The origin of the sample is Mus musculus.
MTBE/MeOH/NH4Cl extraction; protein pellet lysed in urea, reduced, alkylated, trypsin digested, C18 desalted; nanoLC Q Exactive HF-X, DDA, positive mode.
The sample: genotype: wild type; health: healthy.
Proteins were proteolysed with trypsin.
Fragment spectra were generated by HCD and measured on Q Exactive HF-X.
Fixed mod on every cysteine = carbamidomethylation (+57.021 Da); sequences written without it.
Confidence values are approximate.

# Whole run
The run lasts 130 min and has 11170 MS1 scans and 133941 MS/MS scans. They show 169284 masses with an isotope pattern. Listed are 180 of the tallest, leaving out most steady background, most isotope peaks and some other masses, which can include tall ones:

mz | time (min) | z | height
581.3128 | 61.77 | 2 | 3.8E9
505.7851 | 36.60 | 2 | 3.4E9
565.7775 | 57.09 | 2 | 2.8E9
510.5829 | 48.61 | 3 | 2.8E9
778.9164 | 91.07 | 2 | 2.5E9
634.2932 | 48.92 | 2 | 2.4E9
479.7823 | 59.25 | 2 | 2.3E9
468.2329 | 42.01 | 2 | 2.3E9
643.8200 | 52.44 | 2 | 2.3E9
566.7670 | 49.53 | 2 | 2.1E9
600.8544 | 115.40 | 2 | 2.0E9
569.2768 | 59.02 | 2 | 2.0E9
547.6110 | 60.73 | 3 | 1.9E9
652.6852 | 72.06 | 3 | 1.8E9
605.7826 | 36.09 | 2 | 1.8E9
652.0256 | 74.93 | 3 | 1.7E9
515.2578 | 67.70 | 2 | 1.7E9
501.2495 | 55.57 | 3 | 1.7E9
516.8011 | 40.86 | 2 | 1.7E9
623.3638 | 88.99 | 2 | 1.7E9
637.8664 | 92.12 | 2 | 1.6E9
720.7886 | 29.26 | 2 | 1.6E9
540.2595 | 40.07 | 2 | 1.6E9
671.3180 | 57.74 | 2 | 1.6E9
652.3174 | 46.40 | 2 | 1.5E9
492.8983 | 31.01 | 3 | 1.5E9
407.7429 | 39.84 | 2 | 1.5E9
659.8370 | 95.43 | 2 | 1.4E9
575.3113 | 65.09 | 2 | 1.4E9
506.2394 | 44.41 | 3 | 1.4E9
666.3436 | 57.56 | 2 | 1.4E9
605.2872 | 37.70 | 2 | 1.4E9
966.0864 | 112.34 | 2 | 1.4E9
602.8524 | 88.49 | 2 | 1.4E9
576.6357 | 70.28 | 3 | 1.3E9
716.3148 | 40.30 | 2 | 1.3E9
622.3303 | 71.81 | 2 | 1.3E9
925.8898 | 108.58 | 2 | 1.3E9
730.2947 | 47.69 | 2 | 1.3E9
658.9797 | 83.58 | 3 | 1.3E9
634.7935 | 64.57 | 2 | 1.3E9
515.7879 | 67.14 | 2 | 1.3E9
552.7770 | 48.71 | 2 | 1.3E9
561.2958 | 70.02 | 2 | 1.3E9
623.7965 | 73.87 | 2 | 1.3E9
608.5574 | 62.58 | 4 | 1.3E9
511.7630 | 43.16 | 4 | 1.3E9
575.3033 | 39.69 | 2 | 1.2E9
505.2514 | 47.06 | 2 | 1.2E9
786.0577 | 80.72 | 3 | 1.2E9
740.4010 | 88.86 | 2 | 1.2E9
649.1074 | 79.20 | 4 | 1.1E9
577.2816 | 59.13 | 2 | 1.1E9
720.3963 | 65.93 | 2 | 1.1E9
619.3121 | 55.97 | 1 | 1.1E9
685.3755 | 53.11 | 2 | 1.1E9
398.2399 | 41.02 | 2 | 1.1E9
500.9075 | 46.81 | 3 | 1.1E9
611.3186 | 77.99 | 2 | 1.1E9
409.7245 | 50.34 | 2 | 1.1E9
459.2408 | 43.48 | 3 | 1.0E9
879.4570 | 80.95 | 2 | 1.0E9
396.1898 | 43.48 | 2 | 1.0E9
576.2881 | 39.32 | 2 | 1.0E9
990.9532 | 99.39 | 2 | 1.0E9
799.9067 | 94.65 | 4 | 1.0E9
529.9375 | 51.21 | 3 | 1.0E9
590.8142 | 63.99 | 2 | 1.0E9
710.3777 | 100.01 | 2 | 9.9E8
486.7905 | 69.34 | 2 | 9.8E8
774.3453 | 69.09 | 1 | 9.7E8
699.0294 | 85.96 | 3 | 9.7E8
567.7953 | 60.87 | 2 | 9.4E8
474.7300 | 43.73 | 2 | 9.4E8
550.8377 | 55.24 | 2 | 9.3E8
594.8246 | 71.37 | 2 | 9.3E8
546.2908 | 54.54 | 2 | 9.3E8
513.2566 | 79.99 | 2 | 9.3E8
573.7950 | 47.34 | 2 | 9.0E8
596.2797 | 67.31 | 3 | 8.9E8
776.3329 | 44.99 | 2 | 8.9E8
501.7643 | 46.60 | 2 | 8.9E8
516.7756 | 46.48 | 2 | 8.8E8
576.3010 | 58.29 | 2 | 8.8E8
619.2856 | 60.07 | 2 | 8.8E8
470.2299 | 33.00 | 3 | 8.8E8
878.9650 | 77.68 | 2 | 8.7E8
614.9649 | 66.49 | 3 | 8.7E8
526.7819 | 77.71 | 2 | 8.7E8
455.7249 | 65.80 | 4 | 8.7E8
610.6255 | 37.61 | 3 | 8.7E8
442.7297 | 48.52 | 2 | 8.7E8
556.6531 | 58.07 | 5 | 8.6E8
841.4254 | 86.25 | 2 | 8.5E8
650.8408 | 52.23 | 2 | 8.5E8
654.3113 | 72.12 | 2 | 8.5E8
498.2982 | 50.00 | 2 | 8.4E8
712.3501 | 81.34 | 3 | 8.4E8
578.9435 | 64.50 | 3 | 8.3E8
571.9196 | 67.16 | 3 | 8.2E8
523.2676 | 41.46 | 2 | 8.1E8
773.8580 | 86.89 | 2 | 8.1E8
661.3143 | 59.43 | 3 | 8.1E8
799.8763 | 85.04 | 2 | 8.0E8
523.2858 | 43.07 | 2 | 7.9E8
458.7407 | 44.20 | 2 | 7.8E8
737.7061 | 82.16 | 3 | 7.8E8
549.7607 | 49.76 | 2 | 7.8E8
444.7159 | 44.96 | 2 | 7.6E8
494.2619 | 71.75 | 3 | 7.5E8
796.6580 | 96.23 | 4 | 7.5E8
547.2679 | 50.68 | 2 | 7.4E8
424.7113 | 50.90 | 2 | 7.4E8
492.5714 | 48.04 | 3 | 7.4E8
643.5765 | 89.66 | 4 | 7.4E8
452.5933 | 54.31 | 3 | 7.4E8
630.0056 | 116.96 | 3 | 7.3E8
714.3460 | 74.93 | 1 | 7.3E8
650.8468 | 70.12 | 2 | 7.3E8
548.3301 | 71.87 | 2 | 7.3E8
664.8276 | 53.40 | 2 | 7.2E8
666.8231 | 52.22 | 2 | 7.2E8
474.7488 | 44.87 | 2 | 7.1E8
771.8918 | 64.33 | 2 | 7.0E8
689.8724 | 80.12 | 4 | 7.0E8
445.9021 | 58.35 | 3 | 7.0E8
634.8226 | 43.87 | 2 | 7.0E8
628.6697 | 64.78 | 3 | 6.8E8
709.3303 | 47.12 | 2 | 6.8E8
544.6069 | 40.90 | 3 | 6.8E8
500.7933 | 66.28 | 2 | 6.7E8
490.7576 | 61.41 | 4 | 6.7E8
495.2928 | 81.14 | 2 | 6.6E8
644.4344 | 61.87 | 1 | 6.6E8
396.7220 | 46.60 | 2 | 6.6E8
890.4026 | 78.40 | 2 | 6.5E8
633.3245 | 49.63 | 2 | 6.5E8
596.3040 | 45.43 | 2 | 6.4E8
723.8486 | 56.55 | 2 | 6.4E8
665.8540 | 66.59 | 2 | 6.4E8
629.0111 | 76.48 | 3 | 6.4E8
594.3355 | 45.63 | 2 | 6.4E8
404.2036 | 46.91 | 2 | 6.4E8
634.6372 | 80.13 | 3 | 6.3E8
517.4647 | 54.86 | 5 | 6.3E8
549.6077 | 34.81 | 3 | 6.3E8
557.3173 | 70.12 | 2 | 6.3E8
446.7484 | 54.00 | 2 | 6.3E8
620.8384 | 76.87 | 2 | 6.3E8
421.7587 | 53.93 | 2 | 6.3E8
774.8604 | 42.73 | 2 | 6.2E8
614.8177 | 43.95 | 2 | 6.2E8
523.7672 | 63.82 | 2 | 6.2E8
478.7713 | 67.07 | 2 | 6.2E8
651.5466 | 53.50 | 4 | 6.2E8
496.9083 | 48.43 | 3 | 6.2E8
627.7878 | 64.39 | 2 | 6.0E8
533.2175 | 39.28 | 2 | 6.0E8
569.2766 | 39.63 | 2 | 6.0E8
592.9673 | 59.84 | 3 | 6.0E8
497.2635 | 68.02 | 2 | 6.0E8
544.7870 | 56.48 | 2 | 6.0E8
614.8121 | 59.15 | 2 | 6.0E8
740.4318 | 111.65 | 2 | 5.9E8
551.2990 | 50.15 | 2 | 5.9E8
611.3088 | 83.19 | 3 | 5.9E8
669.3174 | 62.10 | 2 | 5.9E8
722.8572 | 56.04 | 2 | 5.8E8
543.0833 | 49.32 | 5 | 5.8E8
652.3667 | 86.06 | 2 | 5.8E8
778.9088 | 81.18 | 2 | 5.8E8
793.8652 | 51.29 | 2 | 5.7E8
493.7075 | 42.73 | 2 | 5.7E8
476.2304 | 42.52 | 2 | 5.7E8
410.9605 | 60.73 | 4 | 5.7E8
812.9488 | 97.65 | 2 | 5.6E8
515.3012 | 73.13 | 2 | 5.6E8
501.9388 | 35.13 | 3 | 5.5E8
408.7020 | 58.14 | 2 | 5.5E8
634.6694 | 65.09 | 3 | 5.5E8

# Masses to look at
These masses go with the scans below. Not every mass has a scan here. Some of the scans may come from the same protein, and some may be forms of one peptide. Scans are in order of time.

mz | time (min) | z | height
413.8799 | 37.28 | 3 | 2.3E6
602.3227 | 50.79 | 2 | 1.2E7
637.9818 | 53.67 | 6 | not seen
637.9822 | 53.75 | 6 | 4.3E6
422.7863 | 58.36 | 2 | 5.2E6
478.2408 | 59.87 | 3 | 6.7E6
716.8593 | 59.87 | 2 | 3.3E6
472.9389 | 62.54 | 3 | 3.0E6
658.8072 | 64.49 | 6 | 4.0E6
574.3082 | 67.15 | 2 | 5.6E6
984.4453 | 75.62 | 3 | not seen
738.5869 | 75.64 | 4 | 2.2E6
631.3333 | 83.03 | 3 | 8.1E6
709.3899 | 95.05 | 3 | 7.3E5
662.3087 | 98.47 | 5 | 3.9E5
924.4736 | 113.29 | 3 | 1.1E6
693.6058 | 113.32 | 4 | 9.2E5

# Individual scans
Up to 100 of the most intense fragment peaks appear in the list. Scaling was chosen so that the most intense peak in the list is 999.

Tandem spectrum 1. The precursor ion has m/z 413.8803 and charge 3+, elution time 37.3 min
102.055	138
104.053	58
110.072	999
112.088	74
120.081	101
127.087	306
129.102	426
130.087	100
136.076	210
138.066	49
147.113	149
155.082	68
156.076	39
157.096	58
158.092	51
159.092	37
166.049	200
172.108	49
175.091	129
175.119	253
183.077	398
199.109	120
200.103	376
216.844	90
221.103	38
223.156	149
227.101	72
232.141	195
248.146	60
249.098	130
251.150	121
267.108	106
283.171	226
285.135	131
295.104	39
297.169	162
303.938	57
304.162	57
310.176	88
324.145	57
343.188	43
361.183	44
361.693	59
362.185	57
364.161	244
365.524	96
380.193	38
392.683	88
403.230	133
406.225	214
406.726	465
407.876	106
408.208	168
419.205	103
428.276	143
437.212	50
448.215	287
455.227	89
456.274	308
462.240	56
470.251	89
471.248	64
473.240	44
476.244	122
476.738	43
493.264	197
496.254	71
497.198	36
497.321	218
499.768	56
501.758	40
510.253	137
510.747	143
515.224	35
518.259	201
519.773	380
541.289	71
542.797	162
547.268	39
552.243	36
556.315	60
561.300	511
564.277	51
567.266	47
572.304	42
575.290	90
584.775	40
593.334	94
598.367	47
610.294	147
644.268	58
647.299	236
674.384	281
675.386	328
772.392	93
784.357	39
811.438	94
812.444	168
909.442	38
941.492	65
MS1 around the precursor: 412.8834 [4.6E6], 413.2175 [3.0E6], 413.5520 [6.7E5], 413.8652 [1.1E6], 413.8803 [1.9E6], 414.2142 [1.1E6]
Rank 1: RWIHEDVER
Certainty: 0.99
From: Calumenin (Calu, O35887)
Annotation:
mz,ion
102.055,imm. E
110.072,imm. H
112.088,imm. R-NH3
158.092,y1-NH3
159.092,imm. W
175.119,y1
297.169,b4++
304.162,y2
343.188,b2
361.693,b5++
362.185,internal IHE-H2O
380.193,internal IHE
392.683,y6++
403.230,y3
407.876,p-H2O+++
408.208,p-NH3+++
419.205,b6++
428.276,a3
456.274,b3
518.259,y4
593.334,b4
647.299,y5
784.357,y6
Probably mixed in: AQPEHIISEGR (3+, m/z 412.88): b2 200.103, y2 232.141, y3 361.183, y4 448.215, y5 561.300, y6 674.384, y7 811.438

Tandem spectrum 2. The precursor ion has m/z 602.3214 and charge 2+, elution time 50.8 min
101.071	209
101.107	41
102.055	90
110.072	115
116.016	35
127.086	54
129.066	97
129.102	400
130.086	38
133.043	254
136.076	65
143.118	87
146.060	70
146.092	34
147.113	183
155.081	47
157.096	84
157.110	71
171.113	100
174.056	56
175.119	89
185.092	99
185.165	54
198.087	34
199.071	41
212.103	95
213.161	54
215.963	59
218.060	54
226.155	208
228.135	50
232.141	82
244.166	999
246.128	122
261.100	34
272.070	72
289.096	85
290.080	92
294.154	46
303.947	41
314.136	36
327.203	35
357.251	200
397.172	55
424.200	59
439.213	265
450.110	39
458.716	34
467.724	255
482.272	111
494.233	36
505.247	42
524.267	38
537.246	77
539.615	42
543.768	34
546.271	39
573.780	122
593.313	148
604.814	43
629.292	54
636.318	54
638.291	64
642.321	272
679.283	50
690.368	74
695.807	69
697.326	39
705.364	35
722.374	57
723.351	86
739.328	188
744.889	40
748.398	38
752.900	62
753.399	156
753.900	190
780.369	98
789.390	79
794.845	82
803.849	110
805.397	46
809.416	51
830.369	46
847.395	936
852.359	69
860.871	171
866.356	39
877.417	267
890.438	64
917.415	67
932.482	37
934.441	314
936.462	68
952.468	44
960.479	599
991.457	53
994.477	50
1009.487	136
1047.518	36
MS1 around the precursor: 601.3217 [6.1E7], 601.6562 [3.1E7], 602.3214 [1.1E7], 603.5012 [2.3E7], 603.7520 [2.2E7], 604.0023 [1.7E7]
Rank 1: RPIDSYDLPK
Certainty: 0.99
From: LIM domain only 7 (Lmo7, A0AAQ4VMW3)
Annotation:
mz,ion
101.107,imm. K
129.102,y1-H2O
130.086,y1-NH3
136.076,imm. Y
147.113,y1
226.155,y2-H2O
244.166,y2
357.251,y3
424.200,b7++
482.272,b4
524.267,y9++
593.313,p-H2O++
722.374,y6
830.369,b7-NH3
847.395,b7
932.482,a8
960.479,b8
Probably mixed in: SPETFPTPDGR (2+, m/z 602.28): y1 175.119, b2 185.092, y2 232.141, b3 314.136, y6 642.321, y7 789.390, y8 890.438

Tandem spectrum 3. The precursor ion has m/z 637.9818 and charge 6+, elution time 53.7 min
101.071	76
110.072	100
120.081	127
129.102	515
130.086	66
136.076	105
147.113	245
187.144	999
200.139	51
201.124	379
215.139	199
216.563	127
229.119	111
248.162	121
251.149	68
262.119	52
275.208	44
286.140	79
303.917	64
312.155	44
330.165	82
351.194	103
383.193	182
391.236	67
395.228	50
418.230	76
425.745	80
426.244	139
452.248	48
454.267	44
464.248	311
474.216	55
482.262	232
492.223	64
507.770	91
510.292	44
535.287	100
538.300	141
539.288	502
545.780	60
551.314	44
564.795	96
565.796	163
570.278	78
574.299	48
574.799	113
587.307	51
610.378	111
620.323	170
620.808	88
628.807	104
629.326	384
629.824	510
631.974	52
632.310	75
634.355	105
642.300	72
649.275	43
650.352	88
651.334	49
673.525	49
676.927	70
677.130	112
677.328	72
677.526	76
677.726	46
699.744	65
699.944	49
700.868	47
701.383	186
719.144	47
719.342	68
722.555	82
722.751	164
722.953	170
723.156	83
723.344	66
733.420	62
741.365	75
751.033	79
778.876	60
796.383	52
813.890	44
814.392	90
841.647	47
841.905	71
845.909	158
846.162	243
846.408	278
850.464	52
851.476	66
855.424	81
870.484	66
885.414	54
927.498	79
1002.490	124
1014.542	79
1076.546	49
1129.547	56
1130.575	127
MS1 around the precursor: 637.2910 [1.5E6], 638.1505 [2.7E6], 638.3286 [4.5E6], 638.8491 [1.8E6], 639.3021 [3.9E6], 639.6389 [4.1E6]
Rank 1: TIDLGAAAHYTGDKASPDQNASTHTPQSSAKPSVPSSK
Certainty: 0.60
Other contenders: anything else 0.40
From: Clathrin interactor 1 (Clint1, Q99KN9), if the peptide is right
Annotation:
mz,ion
101.071,imm. Q
110.072,imm. H
129.102,y1-H2O
130.086,y1-NH3
136.076,imm. Y
147.113,y1
187.144,a2
215.139,b2
286.140,internal DLG
312.155,b3-H2O
330.165,b3
351.194,y7++
418.230,y4
482.262,b5-H2O
587.307,y6-NH3
650.352,y13++
700.868,y14++
701.383,y7
751.033,y22+++
846.408,y25+++
Probably mixed in: FNGSHVVGSPFK (2+, m/z 638.33): b2 262.119, y3 391.236, y5 535.287, y6 634.355, b6 642.300, y7 733.420, b7 741.365, y8 870.484, b9 885.414, b11 1129.547

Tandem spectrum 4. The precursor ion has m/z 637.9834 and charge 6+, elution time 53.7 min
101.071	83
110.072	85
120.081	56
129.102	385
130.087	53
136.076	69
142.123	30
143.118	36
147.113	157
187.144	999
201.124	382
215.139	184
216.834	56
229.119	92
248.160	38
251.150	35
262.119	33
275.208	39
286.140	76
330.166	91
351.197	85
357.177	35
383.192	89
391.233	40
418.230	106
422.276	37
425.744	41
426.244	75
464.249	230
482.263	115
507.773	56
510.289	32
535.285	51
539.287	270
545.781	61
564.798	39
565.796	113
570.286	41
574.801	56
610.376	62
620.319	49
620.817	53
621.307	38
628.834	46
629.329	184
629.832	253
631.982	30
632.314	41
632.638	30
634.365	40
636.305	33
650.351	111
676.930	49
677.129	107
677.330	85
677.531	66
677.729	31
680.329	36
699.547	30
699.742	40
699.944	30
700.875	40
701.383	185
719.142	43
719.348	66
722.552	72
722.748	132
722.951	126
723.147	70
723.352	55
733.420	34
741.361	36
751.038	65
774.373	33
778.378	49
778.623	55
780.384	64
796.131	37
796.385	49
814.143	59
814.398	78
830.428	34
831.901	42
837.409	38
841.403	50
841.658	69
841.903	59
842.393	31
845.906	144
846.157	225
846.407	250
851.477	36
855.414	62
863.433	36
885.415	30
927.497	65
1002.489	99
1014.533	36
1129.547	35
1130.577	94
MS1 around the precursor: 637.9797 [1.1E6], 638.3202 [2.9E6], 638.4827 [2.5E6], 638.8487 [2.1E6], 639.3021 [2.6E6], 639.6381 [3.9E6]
Rank 1: TIDLGAAAHYTGDKASPDQNASTHTPQSSAKPSVPSSK
Certainty: 0.60
Other contenders: anything else 0.40
From: Clathrin interactor 1 (Clint1, Q99KN9), if the peptide is right
Annotation:
mz,ion
101.071,imm. Q
110.072,imm. H
129.102,y1-H2O
130.087,y1-NH3
136.076,imm. Y
147.113,y1
187.144,a2
215.139,b2
286.140,internal DLG
330.166,b3
351.197,y7++
357.177,internal DLGA
418.230,y4
482.263,b5-H2O
650.351,y13++
700.875,y14++
701.383,y7
751.038,y22+++
778.378,b16-NH3++
Probably mixed in: FNGSHVVGSPFK (2+, m/z 638.33): b2 262.119, y3 391.233, y5 535.285, y7 733.420, y10 1014.533, b11 1129.547

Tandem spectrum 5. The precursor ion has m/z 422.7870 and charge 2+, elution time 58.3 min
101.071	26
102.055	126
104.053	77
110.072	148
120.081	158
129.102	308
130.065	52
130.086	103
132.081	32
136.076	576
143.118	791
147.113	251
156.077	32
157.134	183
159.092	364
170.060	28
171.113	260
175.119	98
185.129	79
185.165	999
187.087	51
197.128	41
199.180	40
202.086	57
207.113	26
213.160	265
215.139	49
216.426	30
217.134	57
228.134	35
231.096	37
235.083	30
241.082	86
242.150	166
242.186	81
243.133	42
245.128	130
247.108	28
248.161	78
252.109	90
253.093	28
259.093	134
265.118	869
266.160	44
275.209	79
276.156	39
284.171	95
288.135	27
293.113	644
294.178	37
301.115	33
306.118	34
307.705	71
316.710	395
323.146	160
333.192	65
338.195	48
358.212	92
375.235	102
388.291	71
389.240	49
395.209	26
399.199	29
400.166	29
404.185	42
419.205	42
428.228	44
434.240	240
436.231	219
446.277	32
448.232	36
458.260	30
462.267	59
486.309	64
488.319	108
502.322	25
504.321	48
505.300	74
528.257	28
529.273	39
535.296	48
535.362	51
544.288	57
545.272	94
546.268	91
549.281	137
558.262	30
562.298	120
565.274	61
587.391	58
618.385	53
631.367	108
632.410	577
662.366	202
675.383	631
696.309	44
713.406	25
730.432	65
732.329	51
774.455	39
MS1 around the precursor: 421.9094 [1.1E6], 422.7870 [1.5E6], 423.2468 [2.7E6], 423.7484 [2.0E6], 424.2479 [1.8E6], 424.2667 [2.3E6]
Rank 1: LVPFLKK
Certainty: 0.98
From: Eukaryotic peptide chain release factor GTP-binding subunit ERF3A (Gspt1, Q8R050) (or a close relative)
Annotation:
mz,ion
120.081,imm. F
129.102,y1-H2O
130.086,y1-NH3
147.113,y1
185.165,a2
213.160,b2
275.209,y2
316.710,y5++
358.212,internal PFL
388.291,y3
486.309,internal PFLK
535.362,y4
632.410,y5
Probably mixed in: NHALVWFDHK (3+, m/z 422.88): b2 252.109, y2 284.171, b3 323.146, y3 399.199, b4 436.231, b5 535.296, y4 546.268

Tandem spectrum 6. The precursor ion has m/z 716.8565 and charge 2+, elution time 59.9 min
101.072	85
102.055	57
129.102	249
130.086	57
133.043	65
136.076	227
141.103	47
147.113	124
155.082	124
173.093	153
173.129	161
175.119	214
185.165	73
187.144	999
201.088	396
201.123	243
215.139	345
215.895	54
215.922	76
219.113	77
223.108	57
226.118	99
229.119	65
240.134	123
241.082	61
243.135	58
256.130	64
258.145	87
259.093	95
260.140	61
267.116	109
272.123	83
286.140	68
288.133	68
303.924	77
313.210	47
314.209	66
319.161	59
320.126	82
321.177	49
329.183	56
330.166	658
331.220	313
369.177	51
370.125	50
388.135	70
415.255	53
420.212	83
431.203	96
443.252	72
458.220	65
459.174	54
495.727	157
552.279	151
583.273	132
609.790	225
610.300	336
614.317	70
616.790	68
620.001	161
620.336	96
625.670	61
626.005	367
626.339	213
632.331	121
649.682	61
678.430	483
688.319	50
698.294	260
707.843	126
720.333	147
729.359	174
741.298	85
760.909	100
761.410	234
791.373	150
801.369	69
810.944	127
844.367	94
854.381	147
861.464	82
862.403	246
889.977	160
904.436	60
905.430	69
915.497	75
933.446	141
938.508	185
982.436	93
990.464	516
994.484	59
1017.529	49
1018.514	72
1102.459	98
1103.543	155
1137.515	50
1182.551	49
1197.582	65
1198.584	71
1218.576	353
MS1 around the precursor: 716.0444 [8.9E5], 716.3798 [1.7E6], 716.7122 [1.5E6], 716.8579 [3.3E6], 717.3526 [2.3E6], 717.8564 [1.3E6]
Rank 1: TIDLGAAAHYTGDK
Certainty: 0.99
From: Clathrin interactor 1 (Clint1, Q99KN9)
Annotation:
mz,ion
129.102,y1-H2O
130.086,y1-NH3
136.076,imm. Y
147.113,y1
187.144,a2
215.139,b2
286.140,internal DLG
319.161,y3
330.166,b3
415.255,a4
420.212,y4
443.252,b4
458.220,y9-H2O++
552.279,y11++
583.273,y5
609.790,y12++
707.843,p-H2O++
720.333,y6
791.373,y7
862.403,y8
933.446,y9
990.464,y10
1103.543,y11
1218.576,y12
Probably mixed in: YSSLQLNCEYR (2+, m/z 716.83): y1 175.119, y5 741.298, y6 854.381, y7 982.436, y9 1182.551

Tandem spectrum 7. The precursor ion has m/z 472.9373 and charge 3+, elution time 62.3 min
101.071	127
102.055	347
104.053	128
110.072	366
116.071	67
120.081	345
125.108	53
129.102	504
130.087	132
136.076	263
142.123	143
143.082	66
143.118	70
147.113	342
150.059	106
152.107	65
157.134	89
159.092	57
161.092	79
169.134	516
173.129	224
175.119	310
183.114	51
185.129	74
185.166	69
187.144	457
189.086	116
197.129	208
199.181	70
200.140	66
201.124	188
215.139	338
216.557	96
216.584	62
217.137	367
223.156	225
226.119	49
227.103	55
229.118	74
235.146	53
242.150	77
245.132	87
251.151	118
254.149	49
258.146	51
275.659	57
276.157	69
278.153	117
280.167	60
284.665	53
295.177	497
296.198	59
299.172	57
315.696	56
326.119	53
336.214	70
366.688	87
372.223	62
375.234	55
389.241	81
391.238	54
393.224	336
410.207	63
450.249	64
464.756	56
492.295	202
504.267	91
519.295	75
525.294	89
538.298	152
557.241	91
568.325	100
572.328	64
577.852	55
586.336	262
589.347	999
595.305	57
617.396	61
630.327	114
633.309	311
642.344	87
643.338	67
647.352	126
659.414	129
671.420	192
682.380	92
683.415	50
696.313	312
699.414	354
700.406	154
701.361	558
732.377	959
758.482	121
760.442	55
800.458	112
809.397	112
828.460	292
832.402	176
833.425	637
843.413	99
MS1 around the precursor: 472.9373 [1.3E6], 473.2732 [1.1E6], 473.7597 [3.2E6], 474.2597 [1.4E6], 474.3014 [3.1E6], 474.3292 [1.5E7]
Rank 1: LRQTSLEPVAFR
Certainty: 0.99
From: Coronin-7 (Coro7, Q9D2V7)
Annotation:
mz,ion
101.071,imm. Q
102.055,imm. E
120.081,imm. F
175.119,y1
284.665,b5-H2O++
295.177,y5++
393.224,y3
492.295,y4
568.325,b5-H2O
586.336,b5
589.347,y5
671.420,a6
699.414,b6
701.361,y6-NH3
800.458,a7
828.460,b7
Probably mixed in: LTVEDLEK (2+, m/z 473.76): y1 147.113, b2 215.139, y2 276.157, y3 389.241, y4 504.267, y5 633.309, y6 732.377, y7 833.425

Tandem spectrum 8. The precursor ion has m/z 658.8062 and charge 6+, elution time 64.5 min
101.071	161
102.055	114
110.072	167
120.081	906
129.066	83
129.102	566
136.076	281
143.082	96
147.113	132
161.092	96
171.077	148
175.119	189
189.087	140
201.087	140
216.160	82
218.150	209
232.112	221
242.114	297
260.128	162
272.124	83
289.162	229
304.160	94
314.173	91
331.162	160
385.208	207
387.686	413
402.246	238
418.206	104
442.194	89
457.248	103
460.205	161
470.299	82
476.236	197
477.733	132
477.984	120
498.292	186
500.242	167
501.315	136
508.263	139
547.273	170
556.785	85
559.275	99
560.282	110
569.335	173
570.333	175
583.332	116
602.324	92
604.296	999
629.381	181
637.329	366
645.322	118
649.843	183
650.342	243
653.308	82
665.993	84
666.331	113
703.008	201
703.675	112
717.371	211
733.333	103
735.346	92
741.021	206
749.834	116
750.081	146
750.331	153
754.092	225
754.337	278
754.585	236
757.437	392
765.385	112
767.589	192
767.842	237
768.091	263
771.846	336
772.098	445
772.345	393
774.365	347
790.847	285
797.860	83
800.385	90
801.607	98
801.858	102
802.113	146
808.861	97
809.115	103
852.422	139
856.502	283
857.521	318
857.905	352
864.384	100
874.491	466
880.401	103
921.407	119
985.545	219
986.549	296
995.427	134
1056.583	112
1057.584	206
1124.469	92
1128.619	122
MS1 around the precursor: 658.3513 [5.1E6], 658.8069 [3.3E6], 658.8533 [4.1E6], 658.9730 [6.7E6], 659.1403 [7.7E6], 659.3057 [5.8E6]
Rank 1: DRVHHEPQLSDKVHNDAQNFDYDHDAFLGAEEAK
Certainty: 0.90
From: Calumenin (Calu, O35887)
Annotation:
mz,ion
101.071,imm. Q
102.055,imm. E
110.072,imm. H
120.081,imm. F
129.102,y1-H2O
136.076,imm. Y
147.113,y1
218.150,y2
387.686,b6++
476.236,y4
500.242,b8++
508.263,b4
547.273,y5
556.785,b9++
560.282,b14+++
604.296,y6
645.322,b5
703.008,b18+++
733.333,y13++
741.021,b19+++
774.365,b6
790.847,y14++
864.384,y15++
921.407,y16++
Probably mixed in: STAAEVQQVLNR (2+, m/z 658.35): y1 175.119, b2 189.087, y2 289.162, b4 331.162, y3 402.246, b5 460.205, y4 501.315, b6 559.275, y6 757.437, y7 856.502, y8 985.545, y9 1056.583

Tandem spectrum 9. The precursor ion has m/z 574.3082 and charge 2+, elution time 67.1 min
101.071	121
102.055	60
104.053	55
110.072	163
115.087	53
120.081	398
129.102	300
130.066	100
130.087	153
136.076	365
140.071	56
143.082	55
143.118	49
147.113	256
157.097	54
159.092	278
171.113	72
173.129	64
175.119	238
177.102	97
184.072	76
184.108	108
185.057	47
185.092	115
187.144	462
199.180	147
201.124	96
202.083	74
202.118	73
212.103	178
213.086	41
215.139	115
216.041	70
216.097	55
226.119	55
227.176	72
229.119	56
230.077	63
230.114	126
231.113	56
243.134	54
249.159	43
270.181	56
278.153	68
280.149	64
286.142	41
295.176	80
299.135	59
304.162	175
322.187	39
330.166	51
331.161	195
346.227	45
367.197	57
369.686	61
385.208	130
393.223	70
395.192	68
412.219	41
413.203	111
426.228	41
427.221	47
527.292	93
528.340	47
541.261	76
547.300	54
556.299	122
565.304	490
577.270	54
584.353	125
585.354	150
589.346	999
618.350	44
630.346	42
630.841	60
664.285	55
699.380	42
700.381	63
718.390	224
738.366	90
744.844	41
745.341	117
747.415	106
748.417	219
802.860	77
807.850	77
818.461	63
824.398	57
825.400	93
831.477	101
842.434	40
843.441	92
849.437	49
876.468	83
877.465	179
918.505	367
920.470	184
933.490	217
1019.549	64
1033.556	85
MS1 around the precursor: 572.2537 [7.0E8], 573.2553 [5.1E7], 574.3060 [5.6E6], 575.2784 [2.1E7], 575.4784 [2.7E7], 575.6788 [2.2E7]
Compared with scan 7, the neutral mass is about 269.19 Da lighter. Shared peaks include scan 7's y1, y3, y5 and y5++.
Rank 1: QTSLEPVAFR
Certainty: 0.99
From: Coronin-7 (Coro7, Q9D2V7)
Annotation:
mz,ion
101.071,a1
102.055,imm. E
120.081,imm. F
175.119,y1
202.118,a2
212.103,b2-H2O
213.086,b2-NH3
230.114,b2
295.176,y5++
299.135,b3-H2O
322.187,y2
393.223,y3
412.219,b4-H2O
413.203,b4-NH3
427.221,internal SLEP
541.261,b5-H2O
565.304,p-H2O++
589.346,y5
700.381,y6-H2O
718.390,y6
738.366,b7-NH3
831.477,y7
918.505,y8
1019.549,y9
Probably mixed in: TLDSLEQTIK (2+, m/z 574.31): y1 147.113, b2 215.139, b3 330.166, y5 618.350, y7 818.461, y8 933.490

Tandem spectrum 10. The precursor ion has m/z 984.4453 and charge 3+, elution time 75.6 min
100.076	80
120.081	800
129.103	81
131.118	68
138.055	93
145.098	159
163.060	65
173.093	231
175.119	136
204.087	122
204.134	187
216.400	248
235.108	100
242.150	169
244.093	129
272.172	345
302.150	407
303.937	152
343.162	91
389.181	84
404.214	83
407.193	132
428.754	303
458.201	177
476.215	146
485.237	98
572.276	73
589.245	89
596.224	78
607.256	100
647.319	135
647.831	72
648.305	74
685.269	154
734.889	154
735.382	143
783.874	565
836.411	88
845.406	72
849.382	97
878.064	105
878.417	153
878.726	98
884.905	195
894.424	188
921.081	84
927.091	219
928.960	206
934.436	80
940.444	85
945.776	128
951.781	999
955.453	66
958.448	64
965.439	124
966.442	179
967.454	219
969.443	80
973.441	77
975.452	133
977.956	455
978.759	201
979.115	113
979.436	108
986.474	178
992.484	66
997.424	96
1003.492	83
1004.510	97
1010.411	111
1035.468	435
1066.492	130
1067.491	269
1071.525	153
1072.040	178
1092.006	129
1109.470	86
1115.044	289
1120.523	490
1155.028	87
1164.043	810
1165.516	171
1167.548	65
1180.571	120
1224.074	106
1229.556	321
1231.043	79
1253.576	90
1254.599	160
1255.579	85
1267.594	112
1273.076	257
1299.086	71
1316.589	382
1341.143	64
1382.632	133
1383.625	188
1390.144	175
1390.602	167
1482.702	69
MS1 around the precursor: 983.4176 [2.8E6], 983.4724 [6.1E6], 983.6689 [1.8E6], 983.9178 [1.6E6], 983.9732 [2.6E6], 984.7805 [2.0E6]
Rank 1: none found

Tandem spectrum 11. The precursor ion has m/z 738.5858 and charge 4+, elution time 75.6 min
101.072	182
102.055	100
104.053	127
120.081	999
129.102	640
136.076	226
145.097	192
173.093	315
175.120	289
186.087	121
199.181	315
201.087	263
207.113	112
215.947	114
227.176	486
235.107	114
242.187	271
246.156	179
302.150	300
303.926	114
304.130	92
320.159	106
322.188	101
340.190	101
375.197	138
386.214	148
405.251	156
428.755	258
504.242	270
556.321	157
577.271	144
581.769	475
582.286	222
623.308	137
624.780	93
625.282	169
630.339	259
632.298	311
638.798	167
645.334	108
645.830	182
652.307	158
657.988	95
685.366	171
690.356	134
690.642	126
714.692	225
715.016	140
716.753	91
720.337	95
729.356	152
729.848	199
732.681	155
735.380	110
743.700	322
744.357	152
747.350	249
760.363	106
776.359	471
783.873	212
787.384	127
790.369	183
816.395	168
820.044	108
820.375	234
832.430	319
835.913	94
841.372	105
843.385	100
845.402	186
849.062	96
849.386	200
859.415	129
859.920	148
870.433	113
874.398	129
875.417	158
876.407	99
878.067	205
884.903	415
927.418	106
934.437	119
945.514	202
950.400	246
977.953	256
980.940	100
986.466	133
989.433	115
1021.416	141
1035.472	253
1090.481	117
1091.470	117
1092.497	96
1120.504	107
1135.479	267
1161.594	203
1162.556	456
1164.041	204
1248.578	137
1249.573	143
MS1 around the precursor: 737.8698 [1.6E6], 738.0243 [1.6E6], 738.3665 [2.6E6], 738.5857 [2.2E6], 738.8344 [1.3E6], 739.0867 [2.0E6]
Rank 1: ATFSSMSGLDSVSDSGEGRGS[Phospho]PLREVSR
Certainty: 0.45
Other contenders: ATFSSMSGLDSVSDS[Phospho]GEGRGSPLREVSR 0.40; anything else 0.15
Localization is not certain.
From: LIM domain only 7 (Lmo7, A0AAQ4VMW3)
Annotation (best match):
mz,ion
102.055,imm. E
104.053,imm. M
120.081,imm. F
145.097,a2
173.093,b2
175.120,y1
302.150,b3-H2O
320.159,b3
428.755,y7++
652.307,y18+++
690.642,y19+++
747.350,y21+++
776.359,y22+++
783.873,y14++
820.044,y23+++
820.375,y23+++ 13C
835.913,y16-H3PO4++
849.062,y24+++
878.067,y25+++
884.903,y16++
927.418,b19-H2O++
934.437,y17++
977.953,y18++
986.466,y19-H3PO4++
1035.472,y19++
1120.504,y21++
1164.041,y22++

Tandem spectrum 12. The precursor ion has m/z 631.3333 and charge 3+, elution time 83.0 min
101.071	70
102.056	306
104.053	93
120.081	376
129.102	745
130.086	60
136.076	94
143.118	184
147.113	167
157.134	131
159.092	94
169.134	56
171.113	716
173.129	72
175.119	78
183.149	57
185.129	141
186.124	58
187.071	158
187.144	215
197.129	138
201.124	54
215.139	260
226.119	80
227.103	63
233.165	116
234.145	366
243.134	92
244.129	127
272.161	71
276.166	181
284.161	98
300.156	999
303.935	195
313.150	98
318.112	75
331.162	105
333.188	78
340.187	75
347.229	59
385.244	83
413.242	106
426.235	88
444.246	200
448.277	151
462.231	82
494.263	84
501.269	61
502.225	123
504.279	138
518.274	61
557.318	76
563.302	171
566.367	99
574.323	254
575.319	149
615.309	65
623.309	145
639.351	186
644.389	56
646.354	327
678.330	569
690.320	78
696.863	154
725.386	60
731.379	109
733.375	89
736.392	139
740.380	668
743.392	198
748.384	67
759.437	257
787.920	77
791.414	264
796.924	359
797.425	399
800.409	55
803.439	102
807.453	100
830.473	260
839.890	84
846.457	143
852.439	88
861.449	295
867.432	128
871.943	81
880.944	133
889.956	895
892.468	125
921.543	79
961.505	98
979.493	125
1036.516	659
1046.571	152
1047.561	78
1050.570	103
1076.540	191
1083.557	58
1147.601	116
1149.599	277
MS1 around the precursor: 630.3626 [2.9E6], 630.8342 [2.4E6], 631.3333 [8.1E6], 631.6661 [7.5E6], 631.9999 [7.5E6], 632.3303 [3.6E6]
Rank 1: LGELSDKIGSTIDDTISK
Certainty: 0.99
From: Clathrin interactor 1 (Clint1, Q99KN9)
Annotation:
mz,ion
102.056,imm. E
129.102,y1-H2O
130.086,y1-NH3
143.118,a2
147.113,y1
171.113,b2
173.129,internal LS-CO
187.071,internal GE
187.144,internal TI-CO
197.129,internal TI-H2O
201.124,internal LS
215.139,internal TI
234.145,y2
243.134,internal EL
244.129,internal DK
272.161,a3
300.156,b3
313.150,internal SDK-H2O
331.162,internal SDK
347.229,y3
385.244,a4
413.242,b4
444.246,internal LSDK
448.277,y4
563.302,y5
639.351,y12++
678.330,y6
696.863,y13++
725.386,b7-H2O
731.379,y14-H2O++
740.380,y14++
743.392,b7
787.920,y15-H2O++
791.414,y7
796.924,y15++
797.425,y15++ 13C
852.439,y16-H2O++
861.449,y16++
880.944,y17-H2O++
889.956,y17++
892.468,y8
979.493,y9
1036.516,y10
1149.599,y11
Probably mixed in: LADMALALESAR (2+, m/z 630.84): y1 175.119, b2 185.129, y3 333.188, y4 462.231, y5 575.319, y6 646.354, y7 759.437, y8 830.473, y10 1076.540

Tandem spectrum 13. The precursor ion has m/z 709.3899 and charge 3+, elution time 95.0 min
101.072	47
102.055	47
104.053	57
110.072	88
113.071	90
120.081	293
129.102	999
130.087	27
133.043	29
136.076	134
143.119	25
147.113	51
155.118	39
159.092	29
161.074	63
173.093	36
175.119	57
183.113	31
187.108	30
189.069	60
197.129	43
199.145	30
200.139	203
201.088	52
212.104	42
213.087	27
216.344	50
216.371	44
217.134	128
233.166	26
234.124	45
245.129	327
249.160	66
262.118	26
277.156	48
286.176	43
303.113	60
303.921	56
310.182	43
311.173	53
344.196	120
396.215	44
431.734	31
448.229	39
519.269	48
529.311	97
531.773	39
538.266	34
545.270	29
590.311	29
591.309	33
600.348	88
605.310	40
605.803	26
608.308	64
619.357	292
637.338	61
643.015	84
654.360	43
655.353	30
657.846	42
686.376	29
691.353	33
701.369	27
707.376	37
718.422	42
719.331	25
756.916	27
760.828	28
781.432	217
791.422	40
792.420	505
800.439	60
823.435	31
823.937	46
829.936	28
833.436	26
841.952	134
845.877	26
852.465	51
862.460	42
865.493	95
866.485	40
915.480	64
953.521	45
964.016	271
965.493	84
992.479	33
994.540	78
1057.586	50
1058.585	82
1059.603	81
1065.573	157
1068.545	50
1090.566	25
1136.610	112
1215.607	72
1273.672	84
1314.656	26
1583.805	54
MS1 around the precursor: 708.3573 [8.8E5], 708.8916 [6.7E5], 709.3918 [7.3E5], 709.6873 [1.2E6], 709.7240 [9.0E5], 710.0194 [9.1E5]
Rank 1: AKPFVPNVHAAEFVPSFLR
Certainty: 0.99
From: Eukaryotic peptide chain release factor GTP-binding subunit ERF3A (Gspt1, Q8R050)
Annotation:
mz,ion
102.055,imm. E
110.072,imm. H
120.081,imm. F
175.119,y1
183.113,b2-NH3
200.139,b2
310.182,y5++
311.173,internal VPN
344.196,internal PFV
448.229,internal PNVH
519.269,internal PNVHA
619.357,y5
637.338,y11++
643.015,y17+++
654.360,internal PFVPNV
718.422,y6
792.420,y14++
833.436,y15-NH3++
841.952,y15++
865.493,y7
964.016,y17++
994.540,y8
1065.573,y9
1136.610,y10
1273.672,y11

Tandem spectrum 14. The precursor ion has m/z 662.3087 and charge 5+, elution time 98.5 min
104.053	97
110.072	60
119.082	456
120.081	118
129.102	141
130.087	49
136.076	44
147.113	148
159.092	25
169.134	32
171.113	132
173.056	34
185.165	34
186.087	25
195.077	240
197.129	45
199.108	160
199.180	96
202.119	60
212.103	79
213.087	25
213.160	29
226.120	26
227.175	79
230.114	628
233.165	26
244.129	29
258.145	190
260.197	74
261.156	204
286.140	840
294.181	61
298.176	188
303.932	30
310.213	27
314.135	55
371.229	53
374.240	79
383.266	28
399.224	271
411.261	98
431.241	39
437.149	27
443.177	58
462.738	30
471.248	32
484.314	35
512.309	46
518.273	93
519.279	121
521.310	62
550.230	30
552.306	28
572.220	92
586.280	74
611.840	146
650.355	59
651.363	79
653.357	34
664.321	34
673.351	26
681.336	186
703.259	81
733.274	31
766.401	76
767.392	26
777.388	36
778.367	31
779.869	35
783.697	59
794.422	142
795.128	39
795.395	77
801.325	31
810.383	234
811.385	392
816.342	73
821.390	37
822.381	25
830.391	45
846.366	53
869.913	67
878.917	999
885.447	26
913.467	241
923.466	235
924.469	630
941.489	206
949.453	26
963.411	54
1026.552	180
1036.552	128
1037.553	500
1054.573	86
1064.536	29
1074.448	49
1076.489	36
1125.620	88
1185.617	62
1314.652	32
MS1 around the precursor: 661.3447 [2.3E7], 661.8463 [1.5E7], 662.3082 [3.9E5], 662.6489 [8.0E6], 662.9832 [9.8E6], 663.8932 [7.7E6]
Rank 1: MADKDGDLIATKEEFTAFLHPEEYDYMK
Certainty: 0.60
Other contenders: anything else 0.40
From: Calumenin (Calu, O35887), if the peptide is right
Annotation:
mz,ion
104.053,imm. M
110.072,imm. H
120.081,imm. F
129.102,y1-H2O
130.087,y1-NH3
136.076,imm. Y
147.113,y1
783.697,y19+++
821.390,y20+++
822.381,y13++
846.366,b8
1074.448,y8
Probably mixed in: DGIILCEFINK (2+, m/z 661.34): b2 173.056, y2 261.156, b3 286.140, y3 374.240, b4 399.224, b5 512.309, y4 521.310, y5 650.355, y6 810.383, y7 923.466, y8 1036.552

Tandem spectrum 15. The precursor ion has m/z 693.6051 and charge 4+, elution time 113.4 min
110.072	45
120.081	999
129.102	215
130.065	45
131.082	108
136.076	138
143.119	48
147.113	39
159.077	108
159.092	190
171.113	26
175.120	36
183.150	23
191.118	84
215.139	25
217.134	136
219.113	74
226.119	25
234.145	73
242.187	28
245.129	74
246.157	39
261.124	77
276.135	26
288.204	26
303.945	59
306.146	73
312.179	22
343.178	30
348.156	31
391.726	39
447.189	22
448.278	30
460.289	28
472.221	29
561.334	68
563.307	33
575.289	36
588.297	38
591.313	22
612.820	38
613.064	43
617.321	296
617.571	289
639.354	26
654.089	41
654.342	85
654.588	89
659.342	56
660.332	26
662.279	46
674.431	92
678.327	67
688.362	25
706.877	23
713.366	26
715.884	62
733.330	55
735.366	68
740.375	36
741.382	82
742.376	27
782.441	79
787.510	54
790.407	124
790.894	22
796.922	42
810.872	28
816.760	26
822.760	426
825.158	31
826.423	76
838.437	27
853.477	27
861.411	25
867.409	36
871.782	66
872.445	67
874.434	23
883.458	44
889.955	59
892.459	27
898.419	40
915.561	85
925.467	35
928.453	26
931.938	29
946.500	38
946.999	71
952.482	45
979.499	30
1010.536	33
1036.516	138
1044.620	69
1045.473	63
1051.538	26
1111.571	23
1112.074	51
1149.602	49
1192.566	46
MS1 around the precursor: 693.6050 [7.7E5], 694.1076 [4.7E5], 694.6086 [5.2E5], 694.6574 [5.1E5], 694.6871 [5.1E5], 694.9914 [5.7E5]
Compared with scan 12, the neutral mass is about 879.41 Da heavier. Recurring here: scan 12's y8, y9, y10, y11, y12++, y14++, y15++ and y17++.
Rank 1: SAFPFSDKLGELSDKIGSTIDDTISK
Certainty: 0.99
From: Clathrin interactor 1 (Clint1, Q99KN9)
Annotation:
mz,ion
120.081,imm. F
129.102,y1-H2O
131.082,a2
147.113,y1
159.077,b2
234.145,y2
306.146,b3
447.189,internal PFSD
448.278,y4
563.307,y5
617.321,y23++++
617.571,y23++++ 13C
639.354,y12++
654.089,y24++++
654.342,y24++++ 13C
654.588,y24++++ 13C2
678.327,y6
688.362,y13-NH3++
740.375,y14++
741.382,y21+++
790.407,y22+++
796.922,y15++
822.760,y23+++
871.782,y24+++
889.955,y17++
892.459,y8
946.500,y18++
946.999,y18++ 13C
979.499,y9
1010.536,y19++
1036.516,y10
1111.571,y21++
1112.074,y21++ 13C
1149.602,y11

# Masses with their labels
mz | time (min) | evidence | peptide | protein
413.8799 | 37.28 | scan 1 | RWIHEDVER | Calu
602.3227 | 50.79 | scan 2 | RPIDSYDLPK | Lmo7
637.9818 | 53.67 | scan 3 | TIDLGAAAHYTGDKASPDQNASTHTPQSSAKPSVPSSK (uncertain) | Clint1, if the peptide is right
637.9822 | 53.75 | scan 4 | TIDLGAAAHYTGDKASPDQNASTHTPQSSAKPSVPSSK (uncertain) | Clint1, if the peptide is right
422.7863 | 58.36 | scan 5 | LVPFLKK | Gspt1 (or a close relative)
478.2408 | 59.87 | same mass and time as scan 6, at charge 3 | TIDLGAAAHYTGDK | Clint1
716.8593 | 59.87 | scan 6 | TIDLGAAAHYTGDK | Clint1
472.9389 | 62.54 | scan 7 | LRQTSLEPVAFR | Coro7
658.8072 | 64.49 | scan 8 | DRVHHEPQLSDKVHNDAQNFDYDHDAFLGAEEAK | Calu
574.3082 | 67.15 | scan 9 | QTSLEPVAFR | Coro7
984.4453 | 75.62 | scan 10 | unassigned | -
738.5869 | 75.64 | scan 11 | ATFSSMSGLDSVSDSGEGRGS[Phospho]PLREVSR (site uncertain) | Lmo7
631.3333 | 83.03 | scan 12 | LGELSDKIGSTIDDTISK | Clint1
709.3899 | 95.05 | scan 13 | AKPFVPNVHAAEFVPSFLR | Gspt1
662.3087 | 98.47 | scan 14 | MADKDGDLIATKEEFTAFLHPEEYDYMK (uncertain) | Calu, if the peptide is right
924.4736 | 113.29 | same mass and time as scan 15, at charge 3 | SAFPFSDKLGELSDKIGSTIDDTISK | Clint1
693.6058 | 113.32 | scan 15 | SAFPFSDKLGELSDKIGSTIDDTISK | Clint1

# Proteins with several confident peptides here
- Scans 1 and 8: 2 peptides of Calumenin (Calu, O35887). These scans cover residues 26-59 and 103-111 of its 315 residues. Scan 14 may belong here too.
- Scans 2 and 11: 2 peptides of LIM domain only 7 (Lmo7, A0AAQ4VMW3). These scans cover residues 1000-1027 and 1433-1442 of its 1713 residues.
- Scans 5 and 13: 2 peptides of Eukaryotic peptide chain release factor GTP-binding subunit ERF3A (Gspt1, Q8R050). These scans cover residues 73-91 and 378-384 of its 636 residues. 1 of the peptides could also come from a close relative.
- Scans 6, 12 and 15: 3 peptides of Clathrin interactor 1 (Clint1, Q99KN9). These scans cover residues 201-226 and 292-305 of its 631 residues. Scans 3 and 4 may belong here too.
- Scans 7 and 9: 2 peptides of Coronin-7 (Coro7, Q9D2V7). These scans cover residues 800-811 of its 922 residues.